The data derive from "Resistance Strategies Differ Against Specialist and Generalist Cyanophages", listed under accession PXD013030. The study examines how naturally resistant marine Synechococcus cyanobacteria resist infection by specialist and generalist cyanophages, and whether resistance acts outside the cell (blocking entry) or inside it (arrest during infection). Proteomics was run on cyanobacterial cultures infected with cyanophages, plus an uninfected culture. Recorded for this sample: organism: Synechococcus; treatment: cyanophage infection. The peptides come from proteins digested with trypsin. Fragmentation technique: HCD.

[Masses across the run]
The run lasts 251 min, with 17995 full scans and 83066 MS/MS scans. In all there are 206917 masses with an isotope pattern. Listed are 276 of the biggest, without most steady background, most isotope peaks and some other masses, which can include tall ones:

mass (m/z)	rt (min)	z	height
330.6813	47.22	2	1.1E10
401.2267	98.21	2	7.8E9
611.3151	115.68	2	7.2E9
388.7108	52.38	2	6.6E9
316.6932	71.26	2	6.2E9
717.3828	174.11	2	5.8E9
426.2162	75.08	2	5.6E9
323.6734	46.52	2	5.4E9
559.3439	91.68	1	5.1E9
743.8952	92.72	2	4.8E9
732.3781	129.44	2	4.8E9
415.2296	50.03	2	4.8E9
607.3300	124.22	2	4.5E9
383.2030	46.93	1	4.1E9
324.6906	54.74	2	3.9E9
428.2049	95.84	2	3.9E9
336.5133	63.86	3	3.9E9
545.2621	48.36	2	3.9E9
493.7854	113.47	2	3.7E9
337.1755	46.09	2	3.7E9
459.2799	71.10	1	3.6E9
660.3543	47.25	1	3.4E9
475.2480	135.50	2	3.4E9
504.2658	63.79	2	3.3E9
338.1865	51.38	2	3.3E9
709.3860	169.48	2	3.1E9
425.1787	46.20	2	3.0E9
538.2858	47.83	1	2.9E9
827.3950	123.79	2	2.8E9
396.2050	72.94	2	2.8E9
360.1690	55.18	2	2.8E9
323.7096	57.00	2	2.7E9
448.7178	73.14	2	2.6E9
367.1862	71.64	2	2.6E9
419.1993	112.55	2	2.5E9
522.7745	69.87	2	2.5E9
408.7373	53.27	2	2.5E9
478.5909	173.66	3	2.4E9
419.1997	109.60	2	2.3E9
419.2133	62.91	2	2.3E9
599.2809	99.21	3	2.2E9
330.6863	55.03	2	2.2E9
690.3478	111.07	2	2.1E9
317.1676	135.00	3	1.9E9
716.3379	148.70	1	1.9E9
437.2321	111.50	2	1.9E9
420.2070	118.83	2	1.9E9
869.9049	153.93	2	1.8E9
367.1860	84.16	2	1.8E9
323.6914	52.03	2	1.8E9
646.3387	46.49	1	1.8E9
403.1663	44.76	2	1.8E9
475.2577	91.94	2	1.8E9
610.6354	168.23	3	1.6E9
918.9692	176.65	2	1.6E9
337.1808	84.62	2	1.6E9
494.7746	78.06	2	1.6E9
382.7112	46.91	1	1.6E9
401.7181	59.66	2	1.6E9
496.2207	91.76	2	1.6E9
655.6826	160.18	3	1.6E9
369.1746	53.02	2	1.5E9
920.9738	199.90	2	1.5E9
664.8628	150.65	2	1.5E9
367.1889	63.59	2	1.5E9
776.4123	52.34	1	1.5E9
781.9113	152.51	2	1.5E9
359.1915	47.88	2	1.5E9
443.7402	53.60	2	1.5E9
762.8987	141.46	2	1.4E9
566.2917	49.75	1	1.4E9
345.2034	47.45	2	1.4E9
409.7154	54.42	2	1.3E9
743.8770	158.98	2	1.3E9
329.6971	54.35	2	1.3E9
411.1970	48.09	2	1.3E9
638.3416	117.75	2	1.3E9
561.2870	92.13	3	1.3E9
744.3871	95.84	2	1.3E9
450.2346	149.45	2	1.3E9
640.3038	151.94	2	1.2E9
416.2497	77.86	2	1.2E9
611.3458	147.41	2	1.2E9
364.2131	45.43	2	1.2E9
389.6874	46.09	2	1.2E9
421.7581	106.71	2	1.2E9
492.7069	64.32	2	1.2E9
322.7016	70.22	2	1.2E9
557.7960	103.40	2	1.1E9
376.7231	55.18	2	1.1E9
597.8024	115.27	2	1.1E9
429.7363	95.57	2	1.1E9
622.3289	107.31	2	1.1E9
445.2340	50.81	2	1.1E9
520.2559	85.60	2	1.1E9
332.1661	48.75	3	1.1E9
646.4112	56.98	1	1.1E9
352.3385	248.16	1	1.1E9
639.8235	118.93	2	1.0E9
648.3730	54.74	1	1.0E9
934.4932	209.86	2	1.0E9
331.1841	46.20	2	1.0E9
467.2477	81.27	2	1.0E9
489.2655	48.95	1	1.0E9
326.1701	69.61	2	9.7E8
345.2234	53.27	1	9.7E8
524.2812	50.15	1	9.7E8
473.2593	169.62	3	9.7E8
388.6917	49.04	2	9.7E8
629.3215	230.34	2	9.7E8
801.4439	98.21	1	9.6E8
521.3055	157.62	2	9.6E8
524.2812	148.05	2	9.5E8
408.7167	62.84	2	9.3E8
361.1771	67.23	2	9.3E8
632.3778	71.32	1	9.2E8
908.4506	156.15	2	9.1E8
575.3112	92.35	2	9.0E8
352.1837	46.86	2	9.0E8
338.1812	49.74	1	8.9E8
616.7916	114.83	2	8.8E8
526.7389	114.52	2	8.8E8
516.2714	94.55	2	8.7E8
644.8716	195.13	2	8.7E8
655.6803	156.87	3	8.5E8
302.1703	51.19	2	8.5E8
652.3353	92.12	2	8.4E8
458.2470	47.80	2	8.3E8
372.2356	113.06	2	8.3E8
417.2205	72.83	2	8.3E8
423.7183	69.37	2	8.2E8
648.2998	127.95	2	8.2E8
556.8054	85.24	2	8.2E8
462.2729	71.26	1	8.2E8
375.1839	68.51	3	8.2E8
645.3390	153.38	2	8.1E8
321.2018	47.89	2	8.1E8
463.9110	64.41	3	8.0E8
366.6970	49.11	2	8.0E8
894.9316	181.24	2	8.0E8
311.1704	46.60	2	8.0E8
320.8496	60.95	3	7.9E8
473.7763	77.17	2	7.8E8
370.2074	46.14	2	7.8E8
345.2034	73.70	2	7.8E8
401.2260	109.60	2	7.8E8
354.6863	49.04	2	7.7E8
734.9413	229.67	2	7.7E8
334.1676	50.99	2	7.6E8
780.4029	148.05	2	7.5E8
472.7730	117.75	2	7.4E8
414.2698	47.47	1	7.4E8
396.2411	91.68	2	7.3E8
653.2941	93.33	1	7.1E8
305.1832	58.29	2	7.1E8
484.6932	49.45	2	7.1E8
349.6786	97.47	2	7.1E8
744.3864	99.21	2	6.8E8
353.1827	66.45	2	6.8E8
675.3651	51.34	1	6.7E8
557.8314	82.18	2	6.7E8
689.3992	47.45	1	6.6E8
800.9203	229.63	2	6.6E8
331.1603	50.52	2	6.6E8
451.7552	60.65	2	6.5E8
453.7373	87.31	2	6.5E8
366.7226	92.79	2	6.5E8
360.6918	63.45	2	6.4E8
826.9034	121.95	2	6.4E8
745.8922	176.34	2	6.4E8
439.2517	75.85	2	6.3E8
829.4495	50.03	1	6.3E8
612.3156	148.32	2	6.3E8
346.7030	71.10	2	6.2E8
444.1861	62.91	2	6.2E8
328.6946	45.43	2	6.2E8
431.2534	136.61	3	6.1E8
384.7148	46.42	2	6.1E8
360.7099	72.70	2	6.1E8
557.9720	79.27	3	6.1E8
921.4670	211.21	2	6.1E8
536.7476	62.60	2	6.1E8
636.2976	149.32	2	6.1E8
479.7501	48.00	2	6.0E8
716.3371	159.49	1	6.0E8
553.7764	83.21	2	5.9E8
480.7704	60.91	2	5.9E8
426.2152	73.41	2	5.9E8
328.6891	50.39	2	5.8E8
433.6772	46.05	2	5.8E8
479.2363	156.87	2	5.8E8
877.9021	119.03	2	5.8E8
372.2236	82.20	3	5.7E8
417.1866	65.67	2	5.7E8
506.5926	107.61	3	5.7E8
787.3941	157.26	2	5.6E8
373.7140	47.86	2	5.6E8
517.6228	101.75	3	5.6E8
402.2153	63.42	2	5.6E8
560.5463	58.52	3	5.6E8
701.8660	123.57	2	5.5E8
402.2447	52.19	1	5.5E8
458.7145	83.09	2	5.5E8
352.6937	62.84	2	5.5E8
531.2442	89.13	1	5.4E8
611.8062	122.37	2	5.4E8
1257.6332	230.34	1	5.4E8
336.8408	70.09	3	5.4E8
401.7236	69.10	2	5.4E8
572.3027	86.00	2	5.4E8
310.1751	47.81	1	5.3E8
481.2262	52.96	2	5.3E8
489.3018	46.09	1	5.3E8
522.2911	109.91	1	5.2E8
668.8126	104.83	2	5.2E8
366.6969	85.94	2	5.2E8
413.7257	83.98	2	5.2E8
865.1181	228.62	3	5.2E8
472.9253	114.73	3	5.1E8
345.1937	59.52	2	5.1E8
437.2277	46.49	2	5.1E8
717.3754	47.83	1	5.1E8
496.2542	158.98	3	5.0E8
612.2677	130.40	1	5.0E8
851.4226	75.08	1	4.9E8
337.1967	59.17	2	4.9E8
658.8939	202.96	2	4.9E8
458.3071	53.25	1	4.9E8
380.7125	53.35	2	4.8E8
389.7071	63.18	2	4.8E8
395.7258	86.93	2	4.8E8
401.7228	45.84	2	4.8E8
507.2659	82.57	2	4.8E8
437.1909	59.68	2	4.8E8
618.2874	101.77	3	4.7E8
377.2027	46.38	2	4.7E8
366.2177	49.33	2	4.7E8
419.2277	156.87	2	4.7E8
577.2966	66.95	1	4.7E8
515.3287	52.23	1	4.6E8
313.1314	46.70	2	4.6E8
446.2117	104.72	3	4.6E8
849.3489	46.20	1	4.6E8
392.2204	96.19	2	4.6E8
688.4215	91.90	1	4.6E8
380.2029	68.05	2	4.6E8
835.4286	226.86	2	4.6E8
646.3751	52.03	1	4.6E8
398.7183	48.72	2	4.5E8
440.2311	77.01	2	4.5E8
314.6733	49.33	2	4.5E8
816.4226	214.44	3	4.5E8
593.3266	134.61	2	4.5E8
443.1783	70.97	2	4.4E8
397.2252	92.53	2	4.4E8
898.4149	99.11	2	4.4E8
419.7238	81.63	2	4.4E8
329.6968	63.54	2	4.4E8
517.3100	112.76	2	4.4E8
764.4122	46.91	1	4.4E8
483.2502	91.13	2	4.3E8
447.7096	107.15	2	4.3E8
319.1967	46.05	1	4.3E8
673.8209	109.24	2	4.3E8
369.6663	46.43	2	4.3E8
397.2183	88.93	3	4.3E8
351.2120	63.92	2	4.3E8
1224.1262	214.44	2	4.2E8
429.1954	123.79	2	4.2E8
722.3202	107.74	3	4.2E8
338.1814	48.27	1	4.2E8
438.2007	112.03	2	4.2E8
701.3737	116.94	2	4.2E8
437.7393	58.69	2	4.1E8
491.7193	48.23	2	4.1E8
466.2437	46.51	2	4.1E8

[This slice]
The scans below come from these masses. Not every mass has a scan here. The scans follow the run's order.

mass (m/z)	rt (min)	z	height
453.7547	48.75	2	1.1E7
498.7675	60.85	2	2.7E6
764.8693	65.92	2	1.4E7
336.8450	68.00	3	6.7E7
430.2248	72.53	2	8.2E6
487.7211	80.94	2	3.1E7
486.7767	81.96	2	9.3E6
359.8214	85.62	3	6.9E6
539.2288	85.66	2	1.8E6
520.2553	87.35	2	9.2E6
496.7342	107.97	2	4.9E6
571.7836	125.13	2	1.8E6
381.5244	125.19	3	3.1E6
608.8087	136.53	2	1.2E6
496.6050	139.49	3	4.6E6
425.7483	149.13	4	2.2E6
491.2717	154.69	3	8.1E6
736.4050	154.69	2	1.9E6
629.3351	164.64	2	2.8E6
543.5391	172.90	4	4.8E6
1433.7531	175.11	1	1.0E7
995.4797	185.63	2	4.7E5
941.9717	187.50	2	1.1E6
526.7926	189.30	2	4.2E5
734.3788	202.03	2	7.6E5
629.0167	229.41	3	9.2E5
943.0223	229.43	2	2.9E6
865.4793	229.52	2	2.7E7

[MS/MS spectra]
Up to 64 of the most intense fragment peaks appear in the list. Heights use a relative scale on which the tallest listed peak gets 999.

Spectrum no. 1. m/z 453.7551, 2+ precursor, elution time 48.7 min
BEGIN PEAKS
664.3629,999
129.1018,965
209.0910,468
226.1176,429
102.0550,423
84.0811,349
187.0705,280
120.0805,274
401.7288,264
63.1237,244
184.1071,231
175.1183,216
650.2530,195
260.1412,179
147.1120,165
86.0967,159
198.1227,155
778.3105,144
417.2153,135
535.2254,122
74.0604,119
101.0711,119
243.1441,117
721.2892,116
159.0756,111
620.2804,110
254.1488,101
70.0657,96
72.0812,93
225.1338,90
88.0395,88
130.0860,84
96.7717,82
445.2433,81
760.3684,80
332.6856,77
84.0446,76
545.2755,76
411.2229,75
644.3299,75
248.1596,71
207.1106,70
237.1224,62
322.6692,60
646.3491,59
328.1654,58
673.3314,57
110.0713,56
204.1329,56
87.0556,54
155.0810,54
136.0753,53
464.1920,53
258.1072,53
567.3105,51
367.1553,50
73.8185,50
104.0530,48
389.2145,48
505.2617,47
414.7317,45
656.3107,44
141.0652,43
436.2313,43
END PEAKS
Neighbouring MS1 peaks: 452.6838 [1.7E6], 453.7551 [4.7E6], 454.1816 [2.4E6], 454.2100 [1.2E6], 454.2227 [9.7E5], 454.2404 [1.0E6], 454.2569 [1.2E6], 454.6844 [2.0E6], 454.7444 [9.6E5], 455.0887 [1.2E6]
Assignments: y6 664.3629, y1-H2O 129.1018, b2-NH3 226.1176, Imm-K-NH3 84.0811, y1 147.1120, Imm-T 74.0604, b2 243.1441, int PGV 254.1488, Imm-P 70.0657, Imm-V 72.0812, b2-H2O 225.1338, y1-NH3 130.0860, prec-NH3^2 445.2433, y6^2 332.6856, y3 411.2229, y2 248.1596, y6-H2O 646.3491, a1 87.0556, Imm-Y 136.0753, y5 567.3105
Peptide: NKPGVYTK (75%); or another sequence or form (25%)

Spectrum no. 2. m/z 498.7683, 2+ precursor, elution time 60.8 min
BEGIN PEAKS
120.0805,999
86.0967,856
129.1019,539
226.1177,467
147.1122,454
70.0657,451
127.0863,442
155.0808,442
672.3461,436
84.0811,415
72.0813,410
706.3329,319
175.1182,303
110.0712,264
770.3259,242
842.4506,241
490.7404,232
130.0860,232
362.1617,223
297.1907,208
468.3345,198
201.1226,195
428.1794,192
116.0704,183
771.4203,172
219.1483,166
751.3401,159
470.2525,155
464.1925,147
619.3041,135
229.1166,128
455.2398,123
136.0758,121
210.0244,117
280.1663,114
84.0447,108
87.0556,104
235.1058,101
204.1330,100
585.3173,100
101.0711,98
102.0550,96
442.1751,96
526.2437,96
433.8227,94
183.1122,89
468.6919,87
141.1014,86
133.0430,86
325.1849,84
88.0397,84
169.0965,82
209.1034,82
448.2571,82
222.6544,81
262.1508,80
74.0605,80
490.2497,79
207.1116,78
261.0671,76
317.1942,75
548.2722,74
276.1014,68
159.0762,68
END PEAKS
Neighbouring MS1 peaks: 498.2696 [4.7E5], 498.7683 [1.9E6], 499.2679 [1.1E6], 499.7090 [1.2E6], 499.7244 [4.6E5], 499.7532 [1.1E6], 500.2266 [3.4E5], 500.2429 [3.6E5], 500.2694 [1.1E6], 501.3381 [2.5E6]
Assignments: y1-H2O 129.1019, b3 226.1177, y1 147.1122, Imm-P 70.0657, a2 127.0863, b2 155.0808, y6 672.3461, Imm-K-NH3 84.0811, Imm-V 72.0813, Imm-H 110.0712, y8 842.4506, y1-NH3 130.0860, a4 297.1907, y7 771.4203, y9^2 470.2525, y5 585.3173, b4 325.1849, y4 448.2571, prec-NH3^2 490.2497
Peptide: GPAVSHAMVK (99%)

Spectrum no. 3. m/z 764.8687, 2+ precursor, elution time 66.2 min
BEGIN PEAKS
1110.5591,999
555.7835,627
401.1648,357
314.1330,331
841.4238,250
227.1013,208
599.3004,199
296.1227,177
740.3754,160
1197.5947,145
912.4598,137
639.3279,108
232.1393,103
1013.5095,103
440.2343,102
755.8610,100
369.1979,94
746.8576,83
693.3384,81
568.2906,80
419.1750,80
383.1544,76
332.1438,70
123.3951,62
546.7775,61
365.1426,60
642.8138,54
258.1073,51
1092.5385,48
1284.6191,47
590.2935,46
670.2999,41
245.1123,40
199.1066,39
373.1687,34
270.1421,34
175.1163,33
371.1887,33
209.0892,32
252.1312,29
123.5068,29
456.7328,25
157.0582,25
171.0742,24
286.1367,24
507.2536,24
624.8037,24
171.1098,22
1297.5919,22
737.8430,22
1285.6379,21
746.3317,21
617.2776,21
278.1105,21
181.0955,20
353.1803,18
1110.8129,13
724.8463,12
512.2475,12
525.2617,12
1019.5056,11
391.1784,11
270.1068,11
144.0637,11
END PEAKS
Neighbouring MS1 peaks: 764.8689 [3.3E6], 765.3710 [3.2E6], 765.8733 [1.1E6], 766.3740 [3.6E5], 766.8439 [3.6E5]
Assignments: y11 1110.5591, y11^2 555.7835, b4-H2O 401.1648, b3-H2O 314.1330, y8 841.4238, b2-H2O 227.1013, y12^2 599.3004, y7 740.3754, y12 1197.5947, y9 912.4598, y6 639.3279, y2 232.1393, y10 1013.5095, y4 440.2343, prec-H2O^2 755.8610, y3 369.1979, y14^2 693.3384, y5 568.2906, b4 419.1750, b3 332.1438, y11-H2O^2 546.7775, y13^2 642.8138, y11-H2O 1092.5385, y13 1284.6191, y12-H2O^2 590.2935, b7-H2O 670.2999, b2 245.1123, int PT 199.1066, int TSSP 373.1687, int PTA 270.1421, y1 175.1163, int PTAT 371.1887, int PTA-H2O 252.1312, y9^2 456.7328, int SPT 286.1367, y10^2 507.2536, b13 1297.5919, b6 617.2776, int PT-H2O 181.0955, a4 391.1784, b1 144.0637
Peptide: (ac)-TTSSPTATTAQAHGR (99%)

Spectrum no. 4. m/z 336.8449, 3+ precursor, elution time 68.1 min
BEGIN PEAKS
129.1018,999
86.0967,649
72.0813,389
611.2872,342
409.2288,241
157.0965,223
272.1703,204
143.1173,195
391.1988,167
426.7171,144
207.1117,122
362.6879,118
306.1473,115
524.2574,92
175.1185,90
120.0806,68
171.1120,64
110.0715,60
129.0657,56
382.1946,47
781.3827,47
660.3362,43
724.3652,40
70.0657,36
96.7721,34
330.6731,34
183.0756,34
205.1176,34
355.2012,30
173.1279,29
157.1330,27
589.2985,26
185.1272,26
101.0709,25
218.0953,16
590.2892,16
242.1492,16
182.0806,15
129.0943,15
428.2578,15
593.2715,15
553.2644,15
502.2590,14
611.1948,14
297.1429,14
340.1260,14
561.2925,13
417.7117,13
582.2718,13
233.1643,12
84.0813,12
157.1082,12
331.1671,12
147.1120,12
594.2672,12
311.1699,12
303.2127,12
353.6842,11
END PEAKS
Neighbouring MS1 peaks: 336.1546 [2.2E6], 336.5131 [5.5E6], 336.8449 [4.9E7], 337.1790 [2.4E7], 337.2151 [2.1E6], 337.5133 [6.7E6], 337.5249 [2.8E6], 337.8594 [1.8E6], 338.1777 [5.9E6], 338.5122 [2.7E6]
Assignments: y1-H2O 129.1018, Imm-L/I 86.0967, y4 611.2872, y6^2 391.1988, y7^2 426.7171, y5^2 362.6879, y4^2 306.1473, y6-H2O^2 382.1946, y6 781.3827, y5 724.3652, int AGL 242.1492, y4-H2O 593.2715, y4-H2O^2 297.1429, y7-H2O^2 417.7117, Imm-K-NH3 84.0813, prec-NH3^3 331.1671, y1 147.1120, y4-NH3 594.2672, y5-H2O^2 353.6842
Peptide: RAGLDYWK (90%)

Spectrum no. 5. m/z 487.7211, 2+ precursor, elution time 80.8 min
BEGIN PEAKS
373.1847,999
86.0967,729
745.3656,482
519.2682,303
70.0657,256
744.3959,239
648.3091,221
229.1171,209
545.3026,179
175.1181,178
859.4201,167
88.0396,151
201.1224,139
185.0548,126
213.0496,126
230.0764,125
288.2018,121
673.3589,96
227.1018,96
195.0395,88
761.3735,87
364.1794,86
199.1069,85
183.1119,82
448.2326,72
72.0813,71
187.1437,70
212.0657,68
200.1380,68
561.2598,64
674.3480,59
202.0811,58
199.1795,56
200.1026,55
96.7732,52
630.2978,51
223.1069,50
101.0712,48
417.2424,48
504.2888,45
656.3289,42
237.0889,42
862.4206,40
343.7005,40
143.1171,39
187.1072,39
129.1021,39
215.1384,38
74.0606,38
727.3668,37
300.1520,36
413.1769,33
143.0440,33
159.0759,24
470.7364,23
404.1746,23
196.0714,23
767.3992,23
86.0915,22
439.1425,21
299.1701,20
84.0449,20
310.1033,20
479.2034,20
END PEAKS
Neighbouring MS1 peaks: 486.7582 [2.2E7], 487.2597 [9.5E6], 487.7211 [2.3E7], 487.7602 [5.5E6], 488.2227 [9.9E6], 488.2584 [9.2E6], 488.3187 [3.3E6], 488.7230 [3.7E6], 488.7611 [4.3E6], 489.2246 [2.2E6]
Assignments: y6^2 373.1847, Imm-L/I 86.0967, y6 745.3656, y4 519.2682, Imm-P 70.0657, y5 648.3091, y1 175.1181, a1 88.0396, b2-NH3 213.0496, b2 230.0764, y2 288.2018, int PE 227.1018, y6-H2O^2 364.1794, int PE-CO 199.1069, y3 448.2326, b2-H2O 212.0657, a2 202.0811, y5-H2O 630.2978, b4-NH3 439.1425, Imm-E-H2O 84.0449, b3-NH3 310.1033, prec-NH3^2 479.2034
Peptide: DNPEAC(cam)LR (99%)

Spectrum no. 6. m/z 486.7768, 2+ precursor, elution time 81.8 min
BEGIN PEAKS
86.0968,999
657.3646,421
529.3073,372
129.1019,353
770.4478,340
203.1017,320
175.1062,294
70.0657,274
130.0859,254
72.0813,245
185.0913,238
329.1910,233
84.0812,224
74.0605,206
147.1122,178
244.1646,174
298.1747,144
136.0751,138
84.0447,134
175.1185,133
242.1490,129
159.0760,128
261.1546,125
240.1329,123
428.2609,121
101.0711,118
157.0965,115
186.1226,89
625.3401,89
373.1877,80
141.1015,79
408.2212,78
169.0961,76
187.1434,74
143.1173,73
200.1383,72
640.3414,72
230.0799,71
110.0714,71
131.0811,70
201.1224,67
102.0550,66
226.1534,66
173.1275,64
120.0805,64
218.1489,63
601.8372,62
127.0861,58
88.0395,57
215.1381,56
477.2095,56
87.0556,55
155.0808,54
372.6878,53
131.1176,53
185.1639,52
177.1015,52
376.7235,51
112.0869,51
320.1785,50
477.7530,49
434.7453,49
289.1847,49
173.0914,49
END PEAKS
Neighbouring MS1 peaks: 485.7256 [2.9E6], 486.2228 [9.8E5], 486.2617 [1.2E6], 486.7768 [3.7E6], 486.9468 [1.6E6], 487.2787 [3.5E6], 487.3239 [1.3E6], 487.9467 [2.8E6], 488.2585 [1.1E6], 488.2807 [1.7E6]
Assignments: Imm-L/I 86.0968, y6 657.3646, y5 529.3073, int VG-CO 129.1019, y7 770.4478, b2 203.1017, a2 175.1062, Imm-P 70.0657, Imm-V 72.0813, b2-H2O 185.0913, y3 329.1910, a1 74.0605, b3-H2O 298.1747, Imm-Q-NH3 84.0447, y1 175.1185, int IQ 242.1490, y4 428.2609, Imm-Q 101.0711, int VG 157.0965, int TI-CO 187.1434, y6-NH3 640.3414, int TV 201.1224, int TV-CO 173.1275, int GP-CO 127.0861, int TI 215.1381, int GP 155.0808, y7-H2O^2 376.7235, Imm-R-NH3 112.0869, y6-H2O^2 320.1785
Peptide: TTIQTVGPR (99%)

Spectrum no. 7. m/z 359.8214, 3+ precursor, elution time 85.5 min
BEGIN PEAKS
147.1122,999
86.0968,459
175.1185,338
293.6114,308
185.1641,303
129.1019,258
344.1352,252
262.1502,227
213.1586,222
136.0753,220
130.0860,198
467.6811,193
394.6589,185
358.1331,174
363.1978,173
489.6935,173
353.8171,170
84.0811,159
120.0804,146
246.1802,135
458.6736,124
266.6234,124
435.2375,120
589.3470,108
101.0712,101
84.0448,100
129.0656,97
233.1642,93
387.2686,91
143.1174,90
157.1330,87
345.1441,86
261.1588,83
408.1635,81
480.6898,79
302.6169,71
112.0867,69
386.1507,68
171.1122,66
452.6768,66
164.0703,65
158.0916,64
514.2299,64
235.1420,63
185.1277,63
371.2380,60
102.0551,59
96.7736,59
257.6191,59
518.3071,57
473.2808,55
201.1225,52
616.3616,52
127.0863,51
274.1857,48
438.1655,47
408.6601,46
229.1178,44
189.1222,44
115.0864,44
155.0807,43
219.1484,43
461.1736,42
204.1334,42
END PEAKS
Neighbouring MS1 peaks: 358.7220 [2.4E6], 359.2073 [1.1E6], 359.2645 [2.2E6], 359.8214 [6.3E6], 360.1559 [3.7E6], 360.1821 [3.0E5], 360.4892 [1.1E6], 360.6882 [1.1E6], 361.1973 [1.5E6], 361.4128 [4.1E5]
Assignments: Imm-L/I 86.0968, y1 175.1185, y2 262.1502, Imm-Y 136.0753, y3 363.1978, y8^2 489.6935, prec-H2O^3 353.8171, Imm-E-H2O 84.0448, y7^2 408.1635, y8-H2O^2 480.6898, Imm-R-NH3 112.0867, y1-NH3 158.0916, a2 235.1420, Imm-E 102.0551
Peptide: VYLGDETSR with a calcium ion in place of two protons (+37.947 Da); the site is not settled (90%)

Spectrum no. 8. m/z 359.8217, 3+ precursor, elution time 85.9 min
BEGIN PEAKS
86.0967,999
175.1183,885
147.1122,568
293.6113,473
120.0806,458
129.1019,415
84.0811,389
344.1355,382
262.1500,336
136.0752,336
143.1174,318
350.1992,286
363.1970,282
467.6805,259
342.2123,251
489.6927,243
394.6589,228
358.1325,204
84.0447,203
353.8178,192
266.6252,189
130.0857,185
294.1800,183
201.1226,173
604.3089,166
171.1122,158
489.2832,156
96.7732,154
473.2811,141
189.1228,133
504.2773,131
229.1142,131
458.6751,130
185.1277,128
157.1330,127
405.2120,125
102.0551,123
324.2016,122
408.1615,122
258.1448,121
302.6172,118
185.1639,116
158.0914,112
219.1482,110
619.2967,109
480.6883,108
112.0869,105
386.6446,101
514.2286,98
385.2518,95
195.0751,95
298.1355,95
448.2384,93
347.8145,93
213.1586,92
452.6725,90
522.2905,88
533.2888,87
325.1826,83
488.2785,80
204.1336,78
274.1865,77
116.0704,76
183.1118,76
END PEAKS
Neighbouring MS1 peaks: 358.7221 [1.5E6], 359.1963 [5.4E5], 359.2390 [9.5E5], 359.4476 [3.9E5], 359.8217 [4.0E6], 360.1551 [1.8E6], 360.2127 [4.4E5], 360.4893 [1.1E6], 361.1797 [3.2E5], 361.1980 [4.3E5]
Same precursor as scan 7 and at about the same time. The peaks in common include scan 7's y1, y2, y3, y7^2 and y8^2.
Assignments: Imm-L/I 86.0967, y1 175.1183, y2 262.1500, Imm-Y 136.0752, y3 363.1970, y8^2 489.6927, Imm-E-H2O 84.0447, prec-H2O^3 353.8178, Imm-E 102.0551, y7^2 408.1615, y1-NH3 158.0914, y8-H2O^2 480.6883, Imm-R-NH3 112.0869
Peptide: VYLGDETSR with a calcium ion in place of two protons (+37.947 Da); the site is not settled (90%)

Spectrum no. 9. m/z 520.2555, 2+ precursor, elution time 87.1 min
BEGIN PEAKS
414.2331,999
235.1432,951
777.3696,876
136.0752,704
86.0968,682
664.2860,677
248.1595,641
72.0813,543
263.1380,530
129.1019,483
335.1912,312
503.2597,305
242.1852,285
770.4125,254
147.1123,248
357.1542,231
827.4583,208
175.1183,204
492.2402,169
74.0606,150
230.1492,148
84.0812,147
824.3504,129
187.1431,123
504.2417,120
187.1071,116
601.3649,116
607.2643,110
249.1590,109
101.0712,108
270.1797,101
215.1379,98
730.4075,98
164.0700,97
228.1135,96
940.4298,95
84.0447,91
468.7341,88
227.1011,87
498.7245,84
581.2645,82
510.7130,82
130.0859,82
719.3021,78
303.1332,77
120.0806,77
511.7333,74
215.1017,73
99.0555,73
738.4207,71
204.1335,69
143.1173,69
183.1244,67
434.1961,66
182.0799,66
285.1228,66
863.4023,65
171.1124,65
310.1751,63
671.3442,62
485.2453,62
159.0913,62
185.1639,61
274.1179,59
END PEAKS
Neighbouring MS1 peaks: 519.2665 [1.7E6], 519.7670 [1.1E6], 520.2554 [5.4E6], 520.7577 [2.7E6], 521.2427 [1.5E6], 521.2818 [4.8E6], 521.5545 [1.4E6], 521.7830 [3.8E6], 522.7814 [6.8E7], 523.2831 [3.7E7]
Assignments: a2 235.1432, y7 777.3696, Imm-Y 136.0752, Imm-L/I 86.0968, y6 664.2860, Imm-V 72.0813, b2 263.1380, y1 175.1183, y4 492.2402, Imm-T 74.0606, y5 607.2643, y8 940.4298, Imm-E-H2O 84.0447, int LG-CO 143.1173, int LG 171.1124
Peptide: VYLGDETSR (99%)

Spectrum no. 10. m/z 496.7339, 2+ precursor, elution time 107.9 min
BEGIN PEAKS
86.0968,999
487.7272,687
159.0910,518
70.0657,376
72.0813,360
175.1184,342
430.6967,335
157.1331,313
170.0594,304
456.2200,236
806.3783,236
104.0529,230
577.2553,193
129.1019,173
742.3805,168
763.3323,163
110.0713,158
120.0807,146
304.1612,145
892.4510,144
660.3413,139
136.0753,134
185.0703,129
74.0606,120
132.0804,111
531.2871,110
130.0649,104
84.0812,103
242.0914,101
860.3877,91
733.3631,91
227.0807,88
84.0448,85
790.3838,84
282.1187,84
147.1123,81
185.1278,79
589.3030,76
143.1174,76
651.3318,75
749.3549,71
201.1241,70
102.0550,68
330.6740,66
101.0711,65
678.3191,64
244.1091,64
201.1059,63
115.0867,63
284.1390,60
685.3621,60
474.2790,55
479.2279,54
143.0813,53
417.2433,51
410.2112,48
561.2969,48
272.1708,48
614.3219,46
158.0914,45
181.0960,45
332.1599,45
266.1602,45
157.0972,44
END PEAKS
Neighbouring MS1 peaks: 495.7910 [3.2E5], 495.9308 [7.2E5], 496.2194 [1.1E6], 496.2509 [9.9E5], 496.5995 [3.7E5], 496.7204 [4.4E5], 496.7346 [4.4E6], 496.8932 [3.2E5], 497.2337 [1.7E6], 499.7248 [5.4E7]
Assignments: Imm-L/I 86.0968, prec-H2O^2 487.7272, Imm-W 159.0910, y1 175.1184, y7 806.3783, Imm-M 104.0529, y7-CH4SO 742.3805, y2 304.1612, y4 531.2871, Imm-E-H2O 84.0448, y6 749.3549, Imm-E 102.0550, y5 678.3191, b2 244.1091, y6-CH4SO 685.3621, y3 417.2433, y5-CH4SO 614.3219, y1-NH3 158.0914
Peptide: WGAM(ox)NLER (99%)

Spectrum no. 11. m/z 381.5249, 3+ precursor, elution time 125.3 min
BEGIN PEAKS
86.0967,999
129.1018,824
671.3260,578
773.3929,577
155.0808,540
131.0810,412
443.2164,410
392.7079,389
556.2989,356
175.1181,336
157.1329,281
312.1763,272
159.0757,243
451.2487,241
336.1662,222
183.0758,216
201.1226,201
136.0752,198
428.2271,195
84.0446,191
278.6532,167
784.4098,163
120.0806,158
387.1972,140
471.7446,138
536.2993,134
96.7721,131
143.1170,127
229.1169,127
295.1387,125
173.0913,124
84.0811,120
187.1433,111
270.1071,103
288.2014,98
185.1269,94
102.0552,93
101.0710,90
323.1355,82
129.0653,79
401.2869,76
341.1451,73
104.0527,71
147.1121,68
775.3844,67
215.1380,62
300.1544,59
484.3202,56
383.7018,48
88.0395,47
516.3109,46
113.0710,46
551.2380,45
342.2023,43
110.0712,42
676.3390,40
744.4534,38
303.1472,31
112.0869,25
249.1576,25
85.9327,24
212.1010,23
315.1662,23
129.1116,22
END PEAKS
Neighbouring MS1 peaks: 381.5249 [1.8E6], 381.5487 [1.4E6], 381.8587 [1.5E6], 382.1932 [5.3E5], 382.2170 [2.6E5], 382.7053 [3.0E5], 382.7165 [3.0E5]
Assignments: Imm-L/I 86.0967, y5 671.3260, int AS-CO 131.0810, y3 443.2164, y6^2 392.7079, y4 556.2989, y1 175.1181, int AL-CO 157.1329, y2 312.1763, int AS 159.0757, y5^2 336.1662, b2-H2O 183.0758, int LD-CO 201.1226, y7^2 428.2271, Imm-E-H2O 84.0446, y4^2 278.6532, y6 784.4098, y8^2 471.7446, int LD 229.1169, a2 173.0913, b3-H2O 270.1071, int AL 185.1269, a1 102.0552, b4-H2O 341.1451, Imm-M 104.0527, int ALD 300.1544, y6-H2O^2 383.7018, Imm-D 88.0395, int LDL 342.2023, Imm-H 110.0712, Imm-R-NH3 112.0869, Imm-R 129.1116
Peptide: EASALDLMHR (99%)

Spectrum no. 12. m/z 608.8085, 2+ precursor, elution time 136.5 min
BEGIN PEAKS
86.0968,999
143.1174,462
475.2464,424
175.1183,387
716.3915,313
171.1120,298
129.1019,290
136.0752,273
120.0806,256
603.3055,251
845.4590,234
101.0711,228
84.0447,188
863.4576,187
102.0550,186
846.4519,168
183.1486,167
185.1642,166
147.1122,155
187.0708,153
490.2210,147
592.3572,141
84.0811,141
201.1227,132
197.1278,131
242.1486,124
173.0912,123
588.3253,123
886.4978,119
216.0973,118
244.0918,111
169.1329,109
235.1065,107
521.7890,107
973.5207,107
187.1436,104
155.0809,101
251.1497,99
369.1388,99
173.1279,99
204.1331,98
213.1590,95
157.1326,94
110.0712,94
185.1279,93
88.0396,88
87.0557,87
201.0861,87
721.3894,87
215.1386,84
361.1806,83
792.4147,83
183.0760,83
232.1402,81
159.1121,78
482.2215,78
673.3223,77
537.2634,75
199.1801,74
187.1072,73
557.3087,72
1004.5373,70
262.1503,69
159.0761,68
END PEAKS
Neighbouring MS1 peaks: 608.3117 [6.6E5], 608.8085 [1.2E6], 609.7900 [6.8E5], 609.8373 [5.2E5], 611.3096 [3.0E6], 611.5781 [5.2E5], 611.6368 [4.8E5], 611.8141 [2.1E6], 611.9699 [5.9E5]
Assignments: Imm-L/I 86.0968, y1 175.1183, y6 716.3915, y5 603.3055, Imm-E-H2O 84.0447, a1 102.0550, y4 490.2210, a2 173.0912, y8 886.4978, b4-H2O 369.1388, b2 201.0861, y3 361.1806, b2-H2O 183.0760, y2 232.1402, b5-H2O 482.2215
Peptide: EAEGLLLEEGR picked at isotope +1 (90%)

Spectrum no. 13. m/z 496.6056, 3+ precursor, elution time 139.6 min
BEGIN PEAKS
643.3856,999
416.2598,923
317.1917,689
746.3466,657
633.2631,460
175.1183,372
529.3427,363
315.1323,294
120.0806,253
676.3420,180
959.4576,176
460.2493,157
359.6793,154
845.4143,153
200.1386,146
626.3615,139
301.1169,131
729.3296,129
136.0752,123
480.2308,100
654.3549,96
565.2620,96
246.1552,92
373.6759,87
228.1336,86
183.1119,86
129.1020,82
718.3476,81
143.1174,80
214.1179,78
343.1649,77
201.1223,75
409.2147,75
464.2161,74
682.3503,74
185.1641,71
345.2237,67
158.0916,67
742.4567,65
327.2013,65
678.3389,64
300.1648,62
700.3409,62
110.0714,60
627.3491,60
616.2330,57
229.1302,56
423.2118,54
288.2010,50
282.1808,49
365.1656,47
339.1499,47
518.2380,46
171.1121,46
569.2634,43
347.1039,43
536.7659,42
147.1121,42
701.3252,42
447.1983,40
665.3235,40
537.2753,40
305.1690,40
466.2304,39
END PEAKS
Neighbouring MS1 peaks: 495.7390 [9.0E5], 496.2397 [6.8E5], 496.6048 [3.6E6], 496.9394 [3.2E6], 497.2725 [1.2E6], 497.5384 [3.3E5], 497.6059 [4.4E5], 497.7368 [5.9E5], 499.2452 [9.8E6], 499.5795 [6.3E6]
Assignments: y6 643.3856, y4 416.2598, y3 317.1917, b6 746.3466, b5 633.2631, y1 175.1183, y5 529.3427, b8 959.4576, b7 845.4143, int KA 200.1386, y6-NH3 626.3615, b8^2 480.2308, y2 246.1552, b6^2 373.6759, int NL 228.1336, a6 718.3476, int VA-CO 143.1174, int VN 214.1179, b6-CH4SO 682.3503, y1-NH3 158.0916, y7 742.4567, int LVN 327.2013, y3-NH3 300.1648, b5-NH3 616.2330, y2-NH3 229.1302, b7^2 423.2118, b6-NH3^2 365.1656, b4 518.2380, int VA 171.1121, b5-CH4SO 569.2634, b3 447.1983
Peptide: (cam)-M(ox)NKADLVNLVAAR (45%); or M(ox)NK(cam)ADLVNLVAAR (25%); or another sequence or form (30%)

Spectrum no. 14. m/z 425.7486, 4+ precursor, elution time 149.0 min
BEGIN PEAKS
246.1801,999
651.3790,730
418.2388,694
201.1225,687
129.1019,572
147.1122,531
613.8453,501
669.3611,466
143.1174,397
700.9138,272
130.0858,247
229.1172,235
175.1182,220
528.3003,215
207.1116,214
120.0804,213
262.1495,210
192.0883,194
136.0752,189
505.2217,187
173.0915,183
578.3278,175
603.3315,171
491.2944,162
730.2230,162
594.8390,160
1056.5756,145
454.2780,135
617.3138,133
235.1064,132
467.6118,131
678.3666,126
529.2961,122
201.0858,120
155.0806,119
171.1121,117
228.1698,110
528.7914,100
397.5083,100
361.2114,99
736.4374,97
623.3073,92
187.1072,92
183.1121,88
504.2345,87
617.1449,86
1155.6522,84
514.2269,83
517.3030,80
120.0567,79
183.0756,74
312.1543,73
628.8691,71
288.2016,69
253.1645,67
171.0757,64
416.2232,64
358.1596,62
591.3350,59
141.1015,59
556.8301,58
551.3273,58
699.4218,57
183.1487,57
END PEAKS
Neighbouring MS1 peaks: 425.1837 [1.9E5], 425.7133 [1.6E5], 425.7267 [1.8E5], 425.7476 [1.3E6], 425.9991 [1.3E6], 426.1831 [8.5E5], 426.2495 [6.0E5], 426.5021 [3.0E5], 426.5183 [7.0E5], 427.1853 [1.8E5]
Assignments: y2 246.1801, b6-NH3 651.3790, a2 201.1225, y1-H2O 129.1019, y1 147.1122, y11^2 700.9138, y1-NH3 130.0858, b2 229.1172, Imm-F 120.0804, y5 603.3315, y12^3 491.2944, y9^2 594.8390, y11^3 467.6118, y2-H2O 228.1698, y12^2 736.4374, int LED 358.1596
Peptide: VEAIVRPFK(cam)LEDVK (70%); or another sequence or form (30%)

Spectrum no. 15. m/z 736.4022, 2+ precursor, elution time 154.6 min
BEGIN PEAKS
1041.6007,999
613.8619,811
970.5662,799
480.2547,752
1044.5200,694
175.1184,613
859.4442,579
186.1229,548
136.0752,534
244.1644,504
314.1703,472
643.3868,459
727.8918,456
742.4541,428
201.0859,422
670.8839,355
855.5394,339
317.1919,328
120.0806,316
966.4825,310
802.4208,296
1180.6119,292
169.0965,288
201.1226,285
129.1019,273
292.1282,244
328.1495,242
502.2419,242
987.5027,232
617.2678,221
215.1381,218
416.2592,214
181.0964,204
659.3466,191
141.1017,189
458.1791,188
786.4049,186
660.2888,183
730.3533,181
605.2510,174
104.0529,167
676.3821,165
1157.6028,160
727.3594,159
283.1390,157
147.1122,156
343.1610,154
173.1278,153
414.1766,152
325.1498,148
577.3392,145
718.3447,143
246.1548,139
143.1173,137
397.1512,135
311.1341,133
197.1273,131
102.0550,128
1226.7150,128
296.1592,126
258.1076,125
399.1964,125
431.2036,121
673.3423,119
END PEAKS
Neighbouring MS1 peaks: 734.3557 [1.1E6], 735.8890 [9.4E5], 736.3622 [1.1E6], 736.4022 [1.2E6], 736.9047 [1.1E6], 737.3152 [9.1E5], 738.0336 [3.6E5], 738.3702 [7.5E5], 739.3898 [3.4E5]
Assignments: y10 1041.6007, y11^2 613.8619, y9 970.5662, y1 175.1184, y6 643.3868, prec-NH3^2 727.8918, y7 742.4541, y12^2 670.8839, y8 855.5394, y3 317.1919, b4 502.2419, b5 617.2678, y4 416.2592, b6 730.3533, Imm-M 104.0529, b3-NH3 414.1766, y2 246.1548, y11 1226.7150, b3 431.2036
Peptide: MNK(cam)ADLVNLVAAR (90%)

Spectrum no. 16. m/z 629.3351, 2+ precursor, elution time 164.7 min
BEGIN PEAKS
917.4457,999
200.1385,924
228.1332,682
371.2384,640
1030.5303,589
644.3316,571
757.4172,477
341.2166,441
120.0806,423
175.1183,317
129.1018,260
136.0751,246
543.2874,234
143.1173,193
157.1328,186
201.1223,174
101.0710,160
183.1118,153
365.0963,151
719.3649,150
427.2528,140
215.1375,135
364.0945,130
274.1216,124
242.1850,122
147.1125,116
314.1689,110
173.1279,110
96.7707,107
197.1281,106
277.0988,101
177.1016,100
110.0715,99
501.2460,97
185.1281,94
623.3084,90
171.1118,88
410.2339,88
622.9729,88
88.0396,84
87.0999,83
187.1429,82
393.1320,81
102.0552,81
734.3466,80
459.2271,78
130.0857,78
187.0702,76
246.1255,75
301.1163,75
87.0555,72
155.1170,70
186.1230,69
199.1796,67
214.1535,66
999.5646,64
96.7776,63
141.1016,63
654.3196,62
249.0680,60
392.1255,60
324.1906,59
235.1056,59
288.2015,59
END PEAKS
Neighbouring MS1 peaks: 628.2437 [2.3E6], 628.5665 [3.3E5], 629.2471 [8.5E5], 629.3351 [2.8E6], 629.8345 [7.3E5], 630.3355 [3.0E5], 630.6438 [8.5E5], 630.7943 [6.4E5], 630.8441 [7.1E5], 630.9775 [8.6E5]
Assignments: y8 917.4457, a2 200.1385, b2 228.1332, y3 371.2384, y9 1030.5303, y6 644.3316, y7 757.4172, b3 341.2166, y1 175.1183, y5 543.2874, int LT 215.1375, int LC(cam) 274.1216, int PV 197.1281, b4 501.2460, Imm-D 88.0396, int LT-CO 187.1429, y8^2 459.2271, int LC(cam)-CO 246.1255, a1 87.0555, b3-NH3 324.1906
Peptide: NLLC(cam)LTGDPVR (99%)

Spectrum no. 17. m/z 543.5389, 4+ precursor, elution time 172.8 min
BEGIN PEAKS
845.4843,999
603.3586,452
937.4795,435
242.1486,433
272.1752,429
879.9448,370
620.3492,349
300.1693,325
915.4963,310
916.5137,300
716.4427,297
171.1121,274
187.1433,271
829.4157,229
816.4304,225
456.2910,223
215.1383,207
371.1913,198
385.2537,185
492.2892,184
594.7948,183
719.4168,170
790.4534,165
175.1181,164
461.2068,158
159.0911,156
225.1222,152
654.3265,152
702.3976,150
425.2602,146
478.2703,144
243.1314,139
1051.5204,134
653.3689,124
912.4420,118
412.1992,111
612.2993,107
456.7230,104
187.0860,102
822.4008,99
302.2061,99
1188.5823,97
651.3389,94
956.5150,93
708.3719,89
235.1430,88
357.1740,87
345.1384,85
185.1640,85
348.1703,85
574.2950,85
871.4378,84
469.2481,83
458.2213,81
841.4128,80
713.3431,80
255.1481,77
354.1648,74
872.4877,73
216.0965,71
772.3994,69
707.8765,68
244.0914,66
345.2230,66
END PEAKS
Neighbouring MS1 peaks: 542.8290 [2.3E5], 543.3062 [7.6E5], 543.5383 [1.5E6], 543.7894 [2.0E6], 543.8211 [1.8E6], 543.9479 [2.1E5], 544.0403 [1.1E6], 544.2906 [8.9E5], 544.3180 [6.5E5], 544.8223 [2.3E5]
Assignments: y8 937.4795, a2 272.1752, y15^2 879.9448, b2 300.1693, y14^2 829.4157, b14^2 816.4304, a3 385.2537, y10^2 594.7948, y1 175.1181, Imm-W 159.0911, y5 654.3265, y3 425.2602, y9 1051.5204, y7-NH3^2 412.1992, y10 1188.5823, y11^2 651.3389, y12^2 M+1 708.3719, int NEI 357.1740, int TNE 345.1384, y15-NH3^2 871.4378, y8^2 469.2481, int ITNE 458.2213, y13^2 772.3994, y12^2 707.8765
Peptide: IWITNEIIHNPSVNDHLR (85%); or LWITNEIIHNPSVNDHLR (10%)

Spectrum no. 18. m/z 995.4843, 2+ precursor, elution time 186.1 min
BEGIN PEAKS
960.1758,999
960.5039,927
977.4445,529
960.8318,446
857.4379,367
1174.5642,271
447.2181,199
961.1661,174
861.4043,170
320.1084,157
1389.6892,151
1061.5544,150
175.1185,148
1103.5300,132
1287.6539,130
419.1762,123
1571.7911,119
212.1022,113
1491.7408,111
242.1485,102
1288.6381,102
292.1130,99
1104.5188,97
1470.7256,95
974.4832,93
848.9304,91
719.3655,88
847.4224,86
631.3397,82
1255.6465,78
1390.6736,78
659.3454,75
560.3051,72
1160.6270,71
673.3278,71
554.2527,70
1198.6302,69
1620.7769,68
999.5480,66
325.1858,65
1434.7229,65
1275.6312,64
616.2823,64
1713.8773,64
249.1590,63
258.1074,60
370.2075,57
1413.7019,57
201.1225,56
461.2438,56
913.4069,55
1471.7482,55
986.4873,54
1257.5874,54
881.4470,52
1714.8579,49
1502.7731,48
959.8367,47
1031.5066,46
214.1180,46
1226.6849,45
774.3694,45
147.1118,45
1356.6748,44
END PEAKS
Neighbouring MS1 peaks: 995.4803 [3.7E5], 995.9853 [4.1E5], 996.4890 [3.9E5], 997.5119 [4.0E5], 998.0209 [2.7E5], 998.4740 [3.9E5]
Assignments: y11 1174.5642, y8 861.4043, y1 175.1185, y10 1103.5300, y12 1287.6539, y14 1491.7408, b2 242.1485, y9 974.4832, y15 1620.7769, y13 1434.7229, b3 370.2075, prec-H2O^2 986.4873, y7 774.3694
Peptide: LQQEGFIAEISEQGEGVR (90%)

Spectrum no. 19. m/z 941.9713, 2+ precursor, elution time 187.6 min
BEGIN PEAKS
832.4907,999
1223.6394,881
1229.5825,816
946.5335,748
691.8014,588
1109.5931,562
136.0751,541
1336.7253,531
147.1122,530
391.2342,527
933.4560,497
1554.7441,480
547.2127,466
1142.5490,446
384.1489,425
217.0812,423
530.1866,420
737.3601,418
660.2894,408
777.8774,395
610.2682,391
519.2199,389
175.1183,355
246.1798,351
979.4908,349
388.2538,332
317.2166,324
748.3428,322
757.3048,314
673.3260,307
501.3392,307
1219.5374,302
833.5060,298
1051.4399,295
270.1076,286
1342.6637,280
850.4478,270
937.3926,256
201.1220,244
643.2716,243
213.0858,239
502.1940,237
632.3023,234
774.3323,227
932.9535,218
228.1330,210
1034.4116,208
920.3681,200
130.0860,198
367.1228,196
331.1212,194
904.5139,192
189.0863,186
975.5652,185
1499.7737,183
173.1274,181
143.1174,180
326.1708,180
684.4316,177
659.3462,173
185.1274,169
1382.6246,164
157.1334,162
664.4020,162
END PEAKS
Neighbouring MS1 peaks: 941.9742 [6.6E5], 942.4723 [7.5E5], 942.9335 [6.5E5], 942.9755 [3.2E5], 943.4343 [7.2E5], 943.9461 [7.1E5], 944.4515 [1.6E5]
Assignments: y8 832.4907, y11 1223.6394, y9 946.5335, y10 1109.5931, Imm-Y 136.0751, y12 1336.7253, y1 147.1122, prec-NH3^2 933.4560, b5 547.2127, b4 384.1489, b5-NH3 530.1866, b6 660.2894, a5 519.2199, y2 246.1798, y4 388.2538, y3 317.2166, b7-NH3 757.3048, y5 501.3392, b11 1219.5374, b9 1051.4399, b3 270.1076, b8 937.3926, b6-NH3 643.2716, a6 632.3023, b7 774.3323, prec-H2O^2 932.9535, int LN 228.1330, b9-NH3 1034.4116, b8-NH3 920.3681, y1-NH3 130.0860, b4-NH3 367.1228, y13 1499.7737, int LA 185.1274, int LA-CO 157.1334, y6 664.4020
Peptide: PGDNYLNYNPAYLAAVK (50%); or PGDNYLNYNPAYIAAVK (50%)

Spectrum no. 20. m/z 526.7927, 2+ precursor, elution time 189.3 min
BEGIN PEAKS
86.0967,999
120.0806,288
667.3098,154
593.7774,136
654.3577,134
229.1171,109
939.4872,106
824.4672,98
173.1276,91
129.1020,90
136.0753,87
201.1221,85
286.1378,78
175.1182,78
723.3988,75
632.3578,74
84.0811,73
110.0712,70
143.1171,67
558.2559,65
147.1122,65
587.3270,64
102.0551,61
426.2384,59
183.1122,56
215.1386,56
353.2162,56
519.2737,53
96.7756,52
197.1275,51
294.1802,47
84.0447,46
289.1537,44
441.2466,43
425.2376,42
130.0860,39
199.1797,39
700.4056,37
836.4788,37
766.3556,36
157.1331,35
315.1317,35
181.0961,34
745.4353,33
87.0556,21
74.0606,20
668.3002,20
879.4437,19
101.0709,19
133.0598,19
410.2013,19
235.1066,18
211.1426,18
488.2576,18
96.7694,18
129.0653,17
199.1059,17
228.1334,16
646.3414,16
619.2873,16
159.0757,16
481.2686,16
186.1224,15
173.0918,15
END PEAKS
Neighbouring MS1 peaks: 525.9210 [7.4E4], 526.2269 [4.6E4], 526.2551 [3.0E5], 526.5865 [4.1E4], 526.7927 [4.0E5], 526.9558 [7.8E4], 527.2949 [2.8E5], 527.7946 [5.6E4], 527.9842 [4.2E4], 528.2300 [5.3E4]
Assignments: no ion series assigned
Peptide: unknown

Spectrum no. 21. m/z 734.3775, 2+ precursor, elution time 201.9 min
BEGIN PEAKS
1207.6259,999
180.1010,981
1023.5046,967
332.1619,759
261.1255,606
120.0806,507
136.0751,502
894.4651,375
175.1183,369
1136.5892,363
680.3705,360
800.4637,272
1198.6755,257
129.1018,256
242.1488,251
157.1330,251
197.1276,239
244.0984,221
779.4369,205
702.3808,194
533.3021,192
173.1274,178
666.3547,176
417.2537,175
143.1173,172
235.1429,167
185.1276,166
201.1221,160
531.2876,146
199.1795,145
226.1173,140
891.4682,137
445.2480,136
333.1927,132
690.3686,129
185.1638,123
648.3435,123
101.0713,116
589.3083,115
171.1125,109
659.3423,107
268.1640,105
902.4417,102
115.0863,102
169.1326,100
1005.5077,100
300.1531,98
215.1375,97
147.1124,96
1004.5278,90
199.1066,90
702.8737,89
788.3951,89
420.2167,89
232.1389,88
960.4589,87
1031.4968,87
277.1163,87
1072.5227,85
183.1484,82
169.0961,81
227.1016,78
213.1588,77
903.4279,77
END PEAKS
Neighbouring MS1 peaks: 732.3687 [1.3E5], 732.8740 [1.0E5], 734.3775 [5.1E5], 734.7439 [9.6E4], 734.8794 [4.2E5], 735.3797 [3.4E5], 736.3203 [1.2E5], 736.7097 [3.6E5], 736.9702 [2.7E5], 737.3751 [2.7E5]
Assignments: y11 1207.6259, y9 1023.5046, b3 332.1619, b2 261.1255, Imm-F 120.0806, y8 894.4651, y1 175.1183, y10 1136.5892, y6 680.3705, int AI-CO 157.1330, b2-CH4SO 197.1276, y7 779.4369, prec-CH4SO^2 702.3808, y5 533.3021, int SI-CO 173.1274, a4 417.2537, int AI 185.1276, int SI 201.1221, b4 445.2480, b3-CH4SO 268.1640, int IT 215.1375, y2 232.1389
Peptide: LM(ox)AIEDVFSITGR (99%)

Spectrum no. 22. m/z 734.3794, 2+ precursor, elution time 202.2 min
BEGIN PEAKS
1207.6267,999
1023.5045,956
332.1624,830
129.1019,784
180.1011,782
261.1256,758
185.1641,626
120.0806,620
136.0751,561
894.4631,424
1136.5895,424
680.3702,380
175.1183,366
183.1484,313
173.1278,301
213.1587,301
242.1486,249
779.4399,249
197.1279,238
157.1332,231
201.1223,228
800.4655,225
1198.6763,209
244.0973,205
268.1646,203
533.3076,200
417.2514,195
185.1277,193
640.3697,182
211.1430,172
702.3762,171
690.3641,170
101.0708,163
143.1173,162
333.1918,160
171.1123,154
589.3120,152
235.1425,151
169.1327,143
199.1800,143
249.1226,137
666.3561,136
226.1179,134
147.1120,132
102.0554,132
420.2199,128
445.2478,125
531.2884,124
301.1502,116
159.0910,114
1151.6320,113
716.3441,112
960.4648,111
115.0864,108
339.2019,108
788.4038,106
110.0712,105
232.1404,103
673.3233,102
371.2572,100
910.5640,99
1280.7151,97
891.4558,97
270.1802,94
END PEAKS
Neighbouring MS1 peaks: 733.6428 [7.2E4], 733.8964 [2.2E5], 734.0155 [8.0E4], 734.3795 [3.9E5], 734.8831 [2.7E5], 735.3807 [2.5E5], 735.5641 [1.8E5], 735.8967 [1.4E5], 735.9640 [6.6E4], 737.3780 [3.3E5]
Same precursor as scan 21 and at about the same time. The peaks in common include scan 21's y2, y5, y6, y7, y8, y9, y10 and y11.
Assignments: y11 1207.6267, y9 1023.5045, b3 332.1624, b2 261.1256, Imm-F 120.0806, y8 894.4631, y10 1136.5895, y6 680.3702, y1 175.1183, y7 779.4399, b2-CH4SO 197.1279, b3-CH4SO 268.1646, y5 533.3076, a4 417.2514, prec-CH4SO^2 702.3762, Imm-E 102.0554, b4 445.2478, y2 232.1404
Peptide: LM(ox)AIEDVFSITGR (99%)

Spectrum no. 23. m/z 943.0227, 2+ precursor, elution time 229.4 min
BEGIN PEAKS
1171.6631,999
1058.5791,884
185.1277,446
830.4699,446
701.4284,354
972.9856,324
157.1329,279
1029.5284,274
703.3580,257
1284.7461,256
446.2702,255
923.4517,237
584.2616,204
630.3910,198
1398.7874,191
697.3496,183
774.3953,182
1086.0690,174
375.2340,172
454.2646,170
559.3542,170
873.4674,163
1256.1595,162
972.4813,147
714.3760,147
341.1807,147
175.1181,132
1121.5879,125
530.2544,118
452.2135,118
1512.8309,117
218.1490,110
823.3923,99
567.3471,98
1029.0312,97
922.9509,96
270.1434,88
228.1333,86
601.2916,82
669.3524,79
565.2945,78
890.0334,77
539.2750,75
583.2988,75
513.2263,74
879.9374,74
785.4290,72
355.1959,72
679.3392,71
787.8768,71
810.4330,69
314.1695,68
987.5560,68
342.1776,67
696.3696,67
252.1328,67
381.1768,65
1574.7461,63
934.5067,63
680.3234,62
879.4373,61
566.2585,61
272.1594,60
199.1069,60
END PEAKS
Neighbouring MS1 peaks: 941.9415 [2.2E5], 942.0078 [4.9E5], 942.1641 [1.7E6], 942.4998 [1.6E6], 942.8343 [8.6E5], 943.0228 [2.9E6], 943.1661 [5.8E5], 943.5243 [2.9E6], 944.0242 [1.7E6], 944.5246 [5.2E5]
Assignments: y11 1171.6631, y10 1058.5791, b2 185.1277, y8 830.4699, y7 701.4284, a2 157.1329, y12 1284.7461, y4 446.2702, b6-NH3 584.2616, y6 630.3910, y13 1398.7874, b7-NH3 697.3496, y3 375.2340, y5 559.3542, b7 714.3760, y1 175.1181, y14 1512.8309, int NL 228.1333, b6 601.2916, b4-H2O 355.1959, b8-NH3 810.4330, int LEA 314.1695, int NNL 342.1776, b7-H2O 696.3696, prec-NH3^2 934.5067, b3 272.1594
Peptide: ALSTNNLLDLEAALATVR (99%)

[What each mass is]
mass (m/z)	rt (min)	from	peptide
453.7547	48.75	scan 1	NKPGVYTK (uncertain)
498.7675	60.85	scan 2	GPAVSHAMVK
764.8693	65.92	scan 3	(ac)-TTSSPTATTAQAHGR
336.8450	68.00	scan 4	RAGLDYWK
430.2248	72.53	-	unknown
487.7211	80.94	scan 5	DNPEAC(cam)LR
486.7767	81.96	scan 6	TTIQTVGPR
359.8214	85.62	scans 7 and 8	VYLGDETSR plus a calcium ion in place of two protons (+37.947 Da), site not determined
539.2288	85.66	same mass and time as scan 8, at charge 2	VYLGDETSR, carrying a calcium ion in place of two protons (+37.947 Da) at an undetermined site
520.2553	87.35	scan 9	VYLGDETSR
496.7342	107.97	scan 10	WGAM(ox)NLER
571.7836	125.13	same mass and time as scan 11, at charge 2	EASALDLMHR
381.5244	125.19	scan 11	EASALDLMHR
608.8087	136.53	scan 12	EAEGLLLEEGR picked at isotope +1
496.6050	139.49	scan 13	(cam)-M(ox)NKADLVNLVAAR (only a guess)
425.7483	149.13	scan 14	VEAIVRPFK(cam)LEDVK (uncertain)
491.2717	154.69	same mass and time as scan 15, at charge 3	MNK(cam)ADLVNLVAAR
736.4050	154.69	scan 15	MNK(cam)ADLVNLVAAR
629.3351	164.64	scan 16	NLLC(cam)LTGDPVR
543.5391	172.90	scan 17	IWITNEIIHNPSVNDHLR
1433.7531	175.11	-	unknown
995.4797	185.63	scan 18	LQQEGFIAEISEQGEGVR
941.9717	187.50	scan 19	PGDNYLNYNPAYLAAVK (I or L uncertain)
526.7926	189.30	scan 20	unknown
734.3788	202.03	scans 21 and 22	LM(ox)AIEDVFSITGR
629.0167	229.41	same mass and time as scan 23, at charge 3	ALSTNNLLDLEAALATVR
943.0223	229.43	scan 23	ALSTNNLLDLEAALATVR
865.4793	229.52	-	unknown